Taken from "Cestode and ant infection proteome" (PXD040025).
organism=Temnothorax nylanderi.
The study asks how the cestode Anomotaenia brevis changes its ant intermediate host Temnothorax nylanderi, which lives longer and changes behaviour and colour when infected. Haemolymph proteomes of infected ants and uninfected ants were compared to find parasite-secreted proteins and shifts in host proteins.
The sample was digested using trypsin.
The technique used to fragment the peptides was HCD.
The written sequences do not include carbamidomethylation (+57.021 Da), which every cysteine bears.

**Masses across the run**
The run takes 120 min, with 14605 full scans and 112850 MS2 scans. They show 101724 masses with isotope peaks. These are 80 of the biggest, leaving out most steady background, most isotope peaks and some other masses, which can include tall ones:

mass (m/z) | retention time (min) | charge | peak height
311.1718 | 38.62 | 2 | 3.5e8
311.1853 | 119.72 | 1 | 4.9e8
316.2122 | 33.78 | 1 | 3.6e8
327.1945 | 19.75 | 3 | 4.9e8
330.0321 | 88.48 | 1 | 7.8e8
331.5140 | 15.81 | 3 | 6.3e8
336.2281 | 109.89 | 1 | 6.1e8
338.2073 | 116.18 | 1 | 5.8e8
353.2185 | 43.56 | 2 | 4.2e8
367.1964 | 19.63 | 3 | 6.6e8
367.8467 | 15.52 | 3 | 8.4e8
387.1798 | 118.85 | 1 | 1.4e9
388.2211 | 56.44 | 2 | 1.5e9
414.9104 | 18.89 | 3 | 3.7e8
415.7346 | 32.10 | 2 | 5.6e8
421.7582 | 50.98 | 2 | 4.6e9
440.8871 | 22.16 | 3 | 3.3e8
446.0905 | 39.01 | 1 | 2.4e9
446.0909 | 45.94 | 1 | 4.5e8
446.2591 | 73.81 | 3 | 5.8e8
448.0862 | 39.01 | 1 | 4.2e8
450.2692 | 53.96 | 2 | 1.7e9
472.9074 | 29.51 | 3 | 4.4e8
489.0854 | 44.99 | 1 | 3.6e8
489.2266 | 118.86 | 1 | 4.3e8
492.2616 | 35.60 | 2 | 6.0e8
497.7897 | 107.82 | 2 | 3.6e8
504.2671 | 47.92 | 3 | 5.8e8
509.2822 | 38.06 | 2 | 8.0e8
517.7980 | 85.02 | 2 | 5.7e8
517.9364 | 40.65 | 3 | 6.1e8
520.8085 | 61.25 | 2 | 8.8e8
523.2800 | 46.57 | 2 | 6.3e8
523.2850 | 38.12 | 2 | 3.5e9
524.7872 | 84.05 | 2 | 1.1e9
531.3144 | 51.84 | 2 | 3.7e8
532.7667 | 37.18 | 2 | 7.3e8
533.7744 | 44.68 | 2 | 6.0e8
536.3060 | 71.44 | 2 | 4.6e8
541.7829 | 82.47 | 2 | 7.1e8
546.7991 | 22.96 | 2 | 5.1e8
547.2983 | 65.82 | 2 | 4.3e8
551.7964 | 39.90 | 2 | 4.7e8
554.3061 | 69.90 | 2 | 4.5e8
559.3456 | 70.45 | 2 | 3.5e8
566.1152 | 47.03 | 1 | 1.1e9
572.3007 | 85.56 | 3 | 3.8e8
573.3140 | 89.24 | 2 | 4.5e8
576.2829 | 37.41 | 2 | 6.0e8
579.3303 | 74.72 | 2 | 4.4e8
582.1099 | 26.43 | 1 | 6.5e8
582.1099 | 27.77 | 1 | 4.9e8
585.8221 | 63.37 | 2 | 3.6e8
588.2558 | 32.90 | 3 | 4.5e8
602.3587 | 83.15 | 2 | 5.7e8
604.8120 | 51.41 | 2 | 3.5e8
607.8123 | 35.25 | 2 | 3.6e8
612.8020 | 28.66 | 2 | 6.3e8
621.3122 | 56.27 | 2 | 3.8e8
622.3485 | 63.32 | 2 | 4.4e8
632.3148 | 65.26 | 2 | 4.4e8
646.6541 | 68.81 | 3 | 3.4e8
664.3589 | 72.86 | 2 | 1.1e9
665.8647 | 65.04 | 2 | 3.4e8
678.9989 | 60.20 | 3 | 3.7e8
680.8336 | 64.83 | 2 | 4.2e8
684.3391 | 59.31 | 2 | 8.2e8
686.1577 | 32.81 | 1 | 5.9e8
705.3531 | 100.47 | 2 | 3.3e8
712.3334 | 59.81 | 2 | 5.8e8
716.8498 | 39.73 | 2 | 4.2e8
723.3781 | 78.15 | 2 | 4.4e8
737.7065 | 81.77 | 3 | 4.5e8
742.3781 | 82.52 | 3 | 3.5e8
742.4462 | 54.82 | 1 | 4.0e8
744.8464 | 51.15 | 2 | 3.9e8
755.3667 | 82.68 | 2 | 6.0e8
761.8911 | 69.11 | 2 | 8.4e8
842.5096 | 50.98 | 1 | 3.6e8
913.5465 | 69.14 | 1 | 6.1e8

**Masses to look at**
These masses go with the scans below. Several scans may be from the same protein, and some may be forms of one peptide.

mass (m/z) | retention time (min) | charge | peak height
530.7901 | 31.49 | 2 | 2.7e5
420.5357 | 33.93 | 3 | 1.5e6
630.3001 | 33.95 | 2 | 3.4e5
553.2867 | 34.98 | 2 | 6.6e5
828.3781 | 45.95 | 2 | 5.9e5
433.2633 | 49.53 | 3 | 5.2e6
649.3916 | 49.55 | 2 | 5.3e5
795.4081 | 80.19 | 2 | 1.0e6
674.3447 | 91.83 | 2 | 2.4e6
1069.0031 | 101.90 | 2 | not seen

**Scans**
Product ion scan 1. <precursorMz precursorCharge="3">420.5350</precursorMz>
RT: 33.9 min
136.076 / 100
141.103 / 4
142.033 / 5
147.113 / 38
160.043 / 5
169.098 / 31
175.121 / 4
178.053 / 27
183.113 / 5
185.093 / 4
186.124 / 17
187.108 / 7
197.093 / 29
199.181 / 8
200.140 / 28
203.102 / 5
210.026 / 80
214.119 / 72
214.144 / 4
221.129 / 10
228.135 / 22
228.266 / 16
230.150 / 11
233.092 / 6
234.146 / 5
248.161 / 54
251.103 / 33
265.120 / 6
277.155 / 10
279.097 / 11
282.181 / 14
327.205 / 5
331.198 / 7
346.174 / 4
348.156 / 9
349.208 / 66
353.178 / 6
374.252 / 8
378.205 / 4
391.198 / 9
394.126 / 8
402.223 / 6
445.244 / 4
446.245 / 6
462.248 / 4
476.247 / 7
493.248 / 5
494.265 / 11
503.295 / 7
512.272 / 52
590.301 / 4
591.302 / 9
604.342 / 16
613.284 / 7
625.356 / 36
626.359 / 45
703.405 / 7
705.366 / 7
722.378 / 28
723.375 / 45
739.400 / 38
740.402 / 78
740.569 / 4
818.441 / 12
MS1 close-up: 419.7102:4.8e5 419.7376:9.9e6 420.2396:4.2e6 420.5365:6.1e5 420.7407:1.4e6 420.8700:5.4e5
Candidate sequences:
#1 YDYDVTEARK - very strong
Peak labels:
136.076 / 100 Imm-Y
141.103 / 4 ?
142.033 / 5 ?
147.113 / 38 y1
160.043 / 5 ?
169.098 / 31 ?
175.121 / 4 ?
178.053 / 27 ?
183.113 / 5 ?
185.093 / 4 ?
186.124 / 17 ?
187.108 / 7 ?
197.093 / 29 ?
199.181 / 8 ?
200.140 / 28 ?
203.102 / 5 ?
210.026 / 80 ?
214.119 / 72 ?
214.144 / 4 ?
221.129 / 10 ?
228.135 / 22 ?
228.266 / 16 ?
230.150 / 11 ?
233.092 / 6 ?
234.146 / 5 ?
248.161 / 54 ?
251.103 / 33 a2
265.120 / 6 ?
277.155 / 10 ?
279.097 / 11 b2
282.181 / 14 ?
327.205 / 5 ?
331.198 / 7 ?
346.174 / 4 ?
348.156 / 9 ?
349.208 / 66 ?
353.178 / 6 ?
374.252 / 8 y3
378.205 / 4 ?
391.198 / 9 ?
394.126 / 8 ?
402.223 / 6 ?
445.244 / 4 ?
446.245 / 6 ?
462.248 / 4 ?
476.247 / 7 ?
493.248 / 5 ?
494.265 / 11 ?
503.295 / 7 y4
512.272 / 52 ?
590.301 / 4 ?
591.302 / 9 ?
604.342 / 16 y5
613.284 / 7 ?
625.356 / 36 ?
626.359 / 45 ?
703.405 / 7 y6
705.366 / 7 ?
722.378 / 28 ?
723.375 / 45 ?
739.400 / 38 ?
740.402 / 78 ?
740.569 / 4 ?
818.441 / 12 y7
Looks chimeric with: VNIYTTK/2 at m/z 419.74, with b2 214.119, y2 248.161, b3 327.205, y3 349.208, y4 512.272, y5 625.356, y6 739.400

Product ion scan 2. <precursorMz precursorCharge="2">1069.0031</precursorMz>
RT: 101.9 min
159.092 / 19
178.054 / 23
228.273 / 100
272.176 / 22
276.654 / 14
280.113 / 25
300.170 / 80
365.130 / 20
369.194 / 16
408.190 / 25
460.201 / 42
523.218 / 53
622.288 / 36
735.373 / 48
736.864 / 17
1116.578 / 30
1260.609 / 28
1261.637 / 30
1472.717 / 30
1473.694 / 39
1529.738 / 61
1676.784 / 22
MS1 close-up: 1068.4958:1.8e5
Candidate sequences:
#1 IWCFGPDGSGPNILVDCTK with an M+1 precursor - very strong
Peak labels:
159.092 / 19 Imm-W
178.054 / 23 ?
228.273 / 100 ?
272.176 / 22 a2
276.654 / 14 ?
280.113 / 25 ?
300.170 / 80 b2
365.130 / 20 int CFG
369.194 / 16 ?
408.190 / 25 y3
460.201 / 42 b3
523.218 / 53 y4
622.288 / 36 y5
735.373 / 48 y6
736.864 / 17 y14(2+)
1116.578 / 30 y10
1260.609 / 28 y12
1261.637 / 30 ?
1472.717 / 30 y14
1473.694 / 39 ?
1529.738 / 61 y15
1676.784 / 22 y16

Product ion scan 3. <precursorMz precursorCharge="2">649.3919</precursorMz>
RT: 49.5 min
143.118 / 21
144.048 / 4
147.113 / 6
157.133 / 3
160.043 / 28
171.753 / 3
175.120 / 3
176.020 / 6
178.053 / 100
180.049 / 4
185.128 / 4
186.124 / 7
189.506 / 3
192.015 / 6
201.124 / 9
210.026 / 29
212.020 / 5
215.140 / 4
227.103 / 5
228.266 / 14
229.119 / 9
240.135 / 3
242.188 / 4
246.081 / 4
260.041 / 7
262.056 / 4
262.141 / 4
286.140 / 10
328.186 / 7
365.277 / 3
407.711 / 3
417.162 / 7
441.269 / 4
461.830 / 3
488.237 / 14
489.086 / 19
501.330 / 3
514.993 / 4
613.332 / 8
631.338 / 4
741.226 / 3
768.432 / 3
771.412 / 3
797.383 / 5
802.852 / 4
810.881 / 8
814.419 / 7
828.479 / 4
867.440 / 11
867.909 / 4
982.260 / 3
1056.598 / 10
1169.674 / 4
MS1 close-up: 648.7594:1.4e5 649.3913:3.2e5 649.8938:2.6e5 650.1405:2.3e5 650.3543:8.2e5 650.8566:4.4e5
Candidate sequences:
#1 KLDIVLKPEDK - strong
Peak labels:
143.118 / 21 ?
144.048 / 4 ?
147.113 / 6 y1
157.133 / 3 ?
160.043 / 28 ?
171.753 / 3 ?
175.120 / 3 ?
176.020 / 6 ?
178.053 / 100 ?
180.049 / 4 ?
185.128 / 4 ?
186.124 / 7 ?
189.506 / 3 ?
192.015 / 6 ?
201.124 / 9 ?
210.026 / 29 ?
212.020 / 5 ?
215.140 / 4 ?
227.103 / 5 ?
228.266 / 14 ?
229.119 / 9 ?
240.135 / 3 ?
242.188 / 4 b2
246.081 / 4 ?
260.041 / 7 ?
262.056 / 4 ?
262.141 / 4 y2
286.140 / 10 ?
328.186 / 7 ?
365.277 / 3 ?
407.711 / 3 ?
417.162 / 7 ?
441.269 / 4 ?
461.830 / 3 ?
488.237 / 14 y4
489.086 / 19 ?
501.330 / 3 ?
514.993 / 4 ?
613.332 / 8 ?
631.338 / 4 ?
741.226 / 3 ?
768.432 / 3 ?
771.412 / 3 ?
797.383 / 5 ?
802.852 / 4 ?
810.881 / 8 ?
814.419 / 7 ?
828.479 / 4 y7
867.440 / 11 ?
867.909 / 4 ?
982.260 / 3 ?
1056.598 / 10 y9
1169.674 / 4 y10

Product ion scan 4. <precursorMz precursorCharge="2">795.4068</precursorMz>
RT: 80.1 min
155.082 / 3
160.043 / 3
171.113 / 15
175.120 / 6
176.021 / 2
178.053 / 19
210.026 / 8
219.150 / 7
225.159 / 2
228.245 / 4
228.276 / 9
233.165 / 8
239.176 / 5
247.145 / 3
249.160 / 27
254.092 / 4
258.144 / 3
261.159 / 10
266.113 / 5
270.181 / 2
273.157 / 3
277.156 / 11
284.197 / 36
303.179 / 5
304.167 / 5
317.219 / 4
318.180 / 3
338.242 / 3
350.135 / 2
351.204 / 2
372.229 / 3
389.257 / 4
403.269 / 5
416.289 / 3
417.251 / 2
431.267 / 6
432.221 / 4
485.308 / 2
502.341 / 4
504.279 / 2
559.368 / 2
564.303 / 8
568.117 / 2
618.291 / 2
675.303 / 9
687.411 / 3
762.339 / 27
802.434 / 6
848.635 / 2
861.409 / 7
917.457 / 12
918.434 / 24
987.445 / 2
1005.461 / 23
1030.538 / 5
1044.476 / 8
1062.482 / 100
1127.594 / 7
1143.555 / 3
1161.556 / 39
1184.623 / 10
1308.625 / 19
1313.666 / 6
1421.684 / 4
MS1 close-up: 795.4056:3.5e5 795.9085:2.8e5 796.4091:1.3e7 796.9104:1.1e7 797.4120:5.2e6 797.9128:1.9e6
Candidate sequences:
#1 LYEGPLDDEAAVGIK - very strong
Peak labels:
155.082 / 3 ?
160.043 / 3 ?
171.113 / 15 ?
175.120 / 6 ?
176.021 / 2 ?
178.053 / 19 ?
210.026 / 8 ?
219.150 / 7 ?
225.159 / 2 ?
228.245 / 4 ?
228.276 / 9 ?
233.165 / 8 ?
239.176 / 5 ?
247.145 / 3 ?
249.160 / 27 a2
254.092 / 4 ?
258.144 / 3 ?
261.159 / 10 ?
266.113 / 5 ?
270.181 / 2 ?
273.157 / 3 ?
277.156 / 11 b2
284.197 / 36 ?
303.179 / 5 ?
304.167 / 5 ?
317.219 / 4 y3
318.180 / 3 ?
338.242 / 3 ?
350.135 / 2 ?
351.204 / 2 ?
372.229 / 3 ?
389.257 / 4 ?
403.269 / 5 ?
416.289 / 3 y4
417.251 / 2 ?
431.267 / 6 ?
432.221 / 4 ?
485.308 / 2 ?
502.341 / 4 ?
504.279 / 2 ?
559.368 / 2 ?
564.303 / 8 y11(2+)
568.117 / 2 ?
618.291 / 2 ?
675.303 / 9 ?
687.411 / 3 y7
762.339 / 27 ?
802.434 / 6 y8
848.635 / 2 ?
861.409 / 7 ?
917.457 / 12 y9
918.434 / 24 ?
987.445 / 2 ?
1005.461 / 23 ?
1030.538 / 5 y10
1044.476 / 8 ?
1062.482 / 100 ?
1127.594 / 7 y11
1143.555 / 3 ?
1161.556 / 39 ?
1184.623 / 10 y12
1308.625 / 19 ?
1313.666 / 6 y13
1421.684 / 4 ?

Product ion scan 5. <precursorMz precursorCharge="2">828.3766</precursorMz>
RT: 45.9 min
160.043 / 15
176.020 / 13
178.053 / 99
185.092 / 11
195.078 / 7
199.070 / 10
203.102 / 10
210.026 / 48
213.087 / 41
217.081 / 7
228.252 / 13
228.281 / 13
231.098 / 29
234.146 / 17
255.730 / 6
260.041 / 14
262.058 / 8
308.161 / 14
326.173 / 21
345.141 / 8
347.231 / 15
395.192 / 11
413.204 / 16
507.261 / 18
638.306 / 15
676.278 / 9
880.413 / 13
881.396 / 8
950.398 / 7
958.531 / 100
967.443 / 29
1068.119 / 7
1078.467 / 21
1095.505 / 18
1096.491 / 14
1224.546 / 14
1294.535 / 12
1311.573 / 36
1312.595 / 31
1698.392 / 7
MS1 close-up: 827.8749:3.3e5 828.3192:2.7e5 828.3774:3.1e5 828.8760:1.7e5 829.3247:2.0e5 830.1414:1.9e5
Candidate sequences:
#1 ETISEQSNQMCLSK with an M+1 precursor - very strong
Peak labels:
160.043 / 15 ?
176.020 / 13 ?
178.053 / 99 ?
185.092 / 11 ?
195.078 / 7 ?
199.070 / 10 ?
203.102 / 10 a2
210.026 / 48 ?
213.087 / 41 b2-H2O
217.081 / 7 int SE
228.252 / 13 ?
228.281 / 13 ?
231.098 / 29 b2
234.146 / 17 y2
255.730 / 6 ?
260.041 / 14 ?
262.058 / 8 ?
308.161 / 14 ?
326.173 / 21 b3-H2O
345.141 / 8 int SEQ
347.231 / 15 y3
395.192 / 11 ?
413.204 / 16 b4-H2O
507.261 / 18 y4
638.306 / 15 y5
676.278 / 9 ?
880.413 / 13 y7
881.396 / 8 ?
950.398 / 7 y8-NH3
958.531 / 100 ?
967.443 / 29 y8
1068.119 / 7 ?
1078.467 / 21 y9-NH3
1095.505 / 18 y9
1096.491 / 14 ?
1224.546 / 14 y10
1294.535 / 12 y11-NH3
1311.573 / 36 y11
1312.595 / 31 ?
1698.392 / 7 ?

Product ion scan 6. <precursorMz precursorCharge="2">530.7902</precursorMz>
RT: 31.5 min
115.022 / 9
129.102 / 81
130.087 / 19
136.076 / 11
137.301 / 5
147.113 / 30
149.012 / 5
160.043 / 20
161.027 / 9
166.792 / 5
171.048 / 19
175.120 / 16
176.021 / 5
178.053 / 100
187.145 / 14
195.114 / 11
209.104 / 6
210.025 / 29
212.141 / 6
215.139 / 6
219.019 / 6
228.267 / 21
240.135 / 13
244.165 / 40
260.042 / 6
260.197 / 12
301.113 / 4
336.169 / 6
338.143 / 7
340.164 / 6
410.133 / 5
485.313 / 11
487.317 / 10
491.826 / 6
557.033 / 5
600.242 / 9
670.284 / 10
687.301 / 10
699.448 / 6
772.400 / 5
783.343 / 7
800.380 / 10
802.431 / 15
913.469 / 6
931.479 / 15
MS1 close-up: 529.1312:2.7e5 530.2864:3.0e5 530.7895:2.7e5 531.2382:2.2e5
Candidate sequences:
#1 KEEADNLLK with an M+1 precursor - very strong
Peak labels:
115.022 / 9 ?
129.102 / 81 y1-H2O
130.087 / 19 y1-NH3
136.076 / 11 ?
137.301 / 5 ?
147.113 / 30 y1
149.012 / 5 ?
160.043 / 20 ?
161.027 / 9 ?
166.792 / 5 ?
171.048 / 19 ?
175.120 / 16 ?
176.021 / 5 ?
178.053 / 100 ?
187.145 / 14 ?
195.114 / 11 ?
209.104 / 6 ?
210.025 / 29 ?
212.141 / 6 ?
215.139 / 6 ?
219.019 / 6 ?
228.267 / 21 ?
240.135 / 13 b2-H2O
244.165 / 40 y4(2+)
260.042 / 6 ?
260.197 / 12 y2
301.113 / 4 int ADN
336.169 / 6 ?
338.143 / 7 ?
340.164 / 6 ?
410.133 / 5 ?
485.313 / 11 ?
487.317 / 10 y4
491.826 / 6 ?
557.033 / 5 ?
600.242 / 9 ?
670.284 / 10 ?
687.301 / 10 b6
699.448 / 6 ?
772.400 / 5 ?
783.343 / 7 b7-NH3
800.380 / 10 b7
802.431 / 15 y7
913.469 / 6 b8
931.479 / 15 y8

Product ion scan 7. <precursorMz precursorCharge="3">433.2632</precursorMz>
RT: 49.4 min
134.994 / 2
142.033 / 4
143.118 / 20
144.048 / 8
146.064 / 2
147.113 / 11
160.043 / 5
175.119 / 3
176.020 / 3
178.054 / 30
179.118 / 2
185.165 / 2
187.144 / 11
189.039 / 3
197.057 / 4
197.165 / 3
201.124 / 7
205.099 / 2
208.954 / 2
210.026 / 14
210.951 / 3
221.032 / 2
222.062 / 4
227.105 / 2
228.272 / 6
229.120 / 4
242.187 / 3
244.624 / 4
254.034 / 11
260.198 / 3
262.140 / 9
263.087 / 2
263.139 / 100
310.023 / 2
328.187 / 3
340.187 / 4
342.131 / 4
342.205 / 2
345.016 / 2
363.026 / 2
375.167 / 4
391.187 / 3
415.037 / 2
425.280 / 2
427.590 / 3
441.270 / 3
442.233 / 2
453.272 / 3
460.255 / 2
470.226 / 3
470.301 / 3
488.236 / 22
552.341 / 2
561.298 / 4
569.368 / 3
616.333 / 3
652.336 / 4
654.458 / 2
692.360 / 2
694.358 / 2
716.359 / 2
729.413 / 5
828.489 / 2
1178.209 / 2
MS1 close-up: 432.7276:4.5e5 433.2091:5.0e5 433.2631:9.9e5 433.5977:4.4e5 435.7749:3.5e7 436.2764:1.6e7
The same neutral mass as scan 3, in a different charge state and at about the same time. Recurring here: scan 3's b2, y1, y2, y4 and y7.
Candidate sequences:
#1 KLDIVLKPEDK - very strong
Peak labels:
134.994 / 2 ?
142.033 / 4 ?
143.118 / 20 ?
144.048 / 8 ?
146.064 / 2 ?
147.113 / 11 y1
160.043 / 5 ?
175.119 / 3 ?
176.020 / 3 ?
178.054 / 30 ?
179.118 / 2 ?
185.165 / 2 ?
187.144 / 11 ?
189.039 / 3 ?
197.057 / 4 ?
197.165 / 3 ?
201.124 / 7 ?
205.099 / 2 ?
208.954 / 2 ?
210.026 / 14 ?
210.951 / 3 ?
221.032 / 2 ?
222.062 / 4 ?
227.105 / 2 ?
228.272 / 6 ?
229.120 / 4 ?
242.187 / 3 b2
244.624 / 4 y4(2+)
254.034 / 11 ?
260.198 / 3 ?
262.140 / 9 y2
263.087 / 2 ?
263.139 / 100 ?
310.023 / 2 ?
328.187 / 3 int DIV
340.187 / 4 b3-NH3
342.131 / 4 int PED
342.205 / 2 int LDI
345.016 / 2 ?
363.026 / 2 ?
375.167 / 4 ?
391.187 / 3 y3
415.037 / 2 ?
425.280 / 2 ?
427.590 / 3 precursor-NH3(3+)
441.270 / 3 int LDIV
442.233 / 2 ?
453.272 / 3 b4-NH3
460.255 / 2 ?
470.226 / 3 y4-H2O
470.301 / 3 b4
488.236 / 22 y4
552.341 / 2 b5-NH3
561.298 / 4 ?
569.368 / 3 b5
616.333 / 3 y5
652.336 / 4 ?
654.458 / 2 ?
692.360 / 2 ?
694.358 / 2 ?
716.359 / 2 ?
729.413 / 5 y6
828.489 / 2 y7
1178.209 / 2 ?

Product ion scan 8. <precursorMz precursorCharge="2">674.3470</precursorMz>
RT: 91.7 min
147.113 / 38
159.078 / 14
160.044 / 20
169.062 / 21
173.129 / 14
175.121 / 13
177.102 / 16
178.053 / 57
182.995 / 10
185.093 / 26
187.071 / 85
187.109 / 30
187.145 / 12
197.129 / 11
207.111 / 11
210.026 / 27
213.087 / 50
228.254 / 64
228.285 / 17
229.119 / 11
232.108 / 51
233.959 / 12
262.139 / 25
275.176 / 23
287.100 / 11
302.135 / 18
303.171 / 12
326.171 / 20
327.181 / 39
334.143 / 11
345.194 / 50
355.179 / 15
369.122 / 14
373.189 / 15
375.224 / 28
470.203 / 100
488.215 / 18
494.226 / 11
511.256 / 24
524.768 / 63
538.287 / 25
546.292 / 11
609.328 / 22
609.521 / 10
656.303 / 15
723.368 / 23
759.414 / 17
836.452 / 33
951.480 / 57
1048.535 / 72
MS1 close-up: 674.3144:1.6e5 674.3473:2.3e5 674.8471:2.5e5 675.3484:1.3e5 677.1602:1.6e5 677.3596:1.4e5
Candidate sequences:
#1 EGLPDLNAYLDK - very strong
Peak labels:
147.113 / 38 y1
159.078 / 14 a2
160.044 / 20 ?
169.062 / 21 b2-H2O
173.129 / 14 ?
175.121 / 13 ?
177.102 / 16 ?
178.053 / 57 ?
182.995 / 10 ?
185.093 / 26 ?
187.071 / 85 b2
187.109 / 30 ?
187.145 / 12 ?
197.129 / 11 ?
207.111 / 11 ?
210.026 / 27 ?
213.087 / 50 ?
228.254 / 64 ?
228.285 / 17 ?
229.119 / 11 ?
232.108 / 51 ?
233.959 / 12 ?
262.139 / 25 y2
275.176 / 23 ?
287.100 / 11 ?
302.135 / 18 ?
303.171 / 12 ?
326.171 / 20 int LPD
327.181 / 39 ?
334.143 / 11 ?
345.194 / 50 ?
355.179 / 15 ?
369.122 / 14 ?
373.189 / 15 ?
375.224 / 28 y3
470.203 / 100 ?
488.215 / 18 ?
494.226 / 11 b5-H2O
511.256 / 24 ?
524.768 / 63 y9(2+)
538.287 / 25 y4
546.292 / 11 ?
609.328 / 22 y5
609.521 / 10 ?
656.303 / 15 ?
723.368 / 23 y6
759.414 / 17 ?
836.452 / 33 y7
951.480 / 57 y8
1048.535 / 72 y9

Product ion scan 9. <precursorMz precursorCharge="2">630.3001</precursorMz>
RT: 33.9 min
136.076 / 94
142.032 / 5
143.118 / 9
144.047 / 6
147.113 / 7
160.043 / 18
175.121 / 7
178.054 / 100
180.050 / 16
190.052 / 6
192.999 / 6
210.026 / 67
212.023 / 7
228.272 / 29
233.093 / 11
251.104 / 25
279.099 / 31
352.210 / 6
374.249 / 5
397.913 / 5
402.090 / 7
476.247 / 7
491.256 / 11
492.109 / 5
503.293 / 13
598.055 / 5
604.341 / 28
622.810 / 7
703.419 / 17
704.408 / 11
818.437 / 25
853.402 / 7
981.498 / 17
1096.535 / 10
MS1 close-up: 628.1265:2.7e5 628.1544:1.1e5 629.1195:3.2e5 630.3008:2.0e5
Same neutral mass as scan 1, at another charge and at about the same time. Recurring here: scan 1's b2, y1, y3, y4, y5, y6 and y7.
Candidate sequences:
#1 YDYDVTEARK - very strong
Peak labels:
136.076 / 94 Imm-Y
142.032 / 5 ?
143.118 / 9 ?
144.047 / 6 ?
147.113 / 7 y1
160.043 / 18 ?
175.121 / 7 ?
178.054 / 100 ?
180.050 / 16 ?
190.052 / 6 ?
192.999 / 6 ?
210.026 / 67 ?
212.023 / 7 ?
228.272 / 29 ?
233.093 / 11 ?
251.104 / 25 a2
279.099 / 31 b2
352.210 / 6 y6(2+)
374.249 / 5 y3
397.913 / 5 ?
402.090 / 7 ?
476.247 / 7 ?
491.256 / 11 y8(2+)
492.109 / 5 ?
503.293 / 13 y4
598.055 / 5 ?
604.341 / 28 y5
622.810 / 7 ?
703.419 / 17 y6
704.408 / 11 ?
818.437 / 25 y7
853.402 / 7 ?
981.498 / 17 y8
1096.535 / 10 y9

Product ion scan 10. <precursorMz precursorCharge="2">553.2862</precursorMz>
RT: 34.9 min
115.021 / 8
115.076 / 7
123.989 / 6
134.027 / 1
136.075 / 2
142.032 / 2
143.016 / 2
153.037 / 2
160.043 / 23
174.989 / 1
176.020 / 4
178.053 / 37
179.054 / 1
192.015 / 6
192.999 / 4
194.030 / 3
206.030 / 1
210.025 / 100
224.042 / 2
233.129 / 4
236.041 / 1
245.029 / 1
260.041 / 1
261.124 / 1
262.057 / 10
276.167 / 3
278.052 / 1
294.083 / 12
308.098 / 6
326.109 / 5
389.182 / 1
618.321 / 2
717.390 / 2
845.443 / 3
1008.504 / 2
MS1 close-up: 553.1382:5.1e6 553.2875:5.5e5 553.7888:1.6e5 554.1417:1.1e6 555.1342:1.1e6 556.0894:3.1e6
Candidate sequences:
#1 PYQVVQDTR - moderate
Peak labels:
115.021 / 8 ?
115.076 / 7 ?
123.989 / 6 ?
134.027 / 1 ?
136.075 / 2 Imm-Y
142.032 / 2 ?
143.016 / 2 ?
153.037 / 2 ?
160.043 / 23 ?
174.989 / 1 ?
176.020 / 4 ?
178.053 / 37 ?
179.054 / 1 ?
192.015 / 6 ?
192.999 / 4 ?
194.030 / 3 ?
206.030 / 1 ?
210.025 / 100 ?
224.042 / 2 ?
233.129 / 4 a2
236.041 / 1 ?
245.029 / 1 ?
260.041 / 1 ?
261.124 / 1 b2
262.057 / 10 ?
276.167 / 3 y2
278.052 / 1 ?
294.083 / 12 ?
308.098 / 6 ?
326.109 / 5 ?
389.182 / 1 b3
618.321 / 2 y5
717.390 / 2 y6
845.443 / 3 y7
1008.504 / 2 y8

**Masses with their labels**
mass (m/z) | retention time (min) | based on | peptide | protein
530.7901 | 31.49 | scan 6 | KEEADNLLK with an M+1 precursor | Translation elongation factor 2 (A0A6J1QEW7)
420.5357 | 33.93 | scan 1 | YDYDVTEARK | Translation elongation factor 2 (A0A6J1QEW7)
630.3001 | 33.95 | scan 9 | YDYDVTEARK | Translation elongation factor 2 (A0A6J1QEW7)
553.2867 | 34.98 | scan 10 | PYQVVQDTR (uncertain) | Translation elongation factor 2 (A0A6J1QEW7), if the peptide is right
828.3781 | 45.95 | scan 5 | ETISEQSNQMCLSK with an M+1 precursor | Translation elongation factor 2 (A0A6J1QEW7)
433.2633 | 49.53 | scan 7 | KLDIVLKPEDK | Translation elongation factor 2 (A0A6J1QEW7)
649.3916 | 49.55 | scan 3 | KLDIVLKPEDK | Translation elongation factor 2 (A0A6J1QEW7)
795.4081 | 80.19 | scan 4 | LYEGPLDDEAAVGIK | Translation elongation factor 2 (A0A6J1QEW7)
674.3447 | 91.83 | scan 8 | EGLPDLNAYLDK | Translation elongation factor 2 (A0A6J1QEW7)
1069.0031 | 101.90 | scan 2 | IWCFGPDGSGPNILVDCTK with an M+1 precursor | Translation elongation factor 2 (A0A6J1QEW7)

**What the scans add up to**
- Scans 1, 2, 3, 4, 5, 6, 7, 8 and 9: 7 peptides of Translation elongation factor 2 (LOC112460449, A0A6J1QEW7, Temnothorax curvispinosus). These scans cover residues 295-314, 358-372, 567-580, 625-653 and 832-843 of its 844 residues. Scan 10 may belong here too.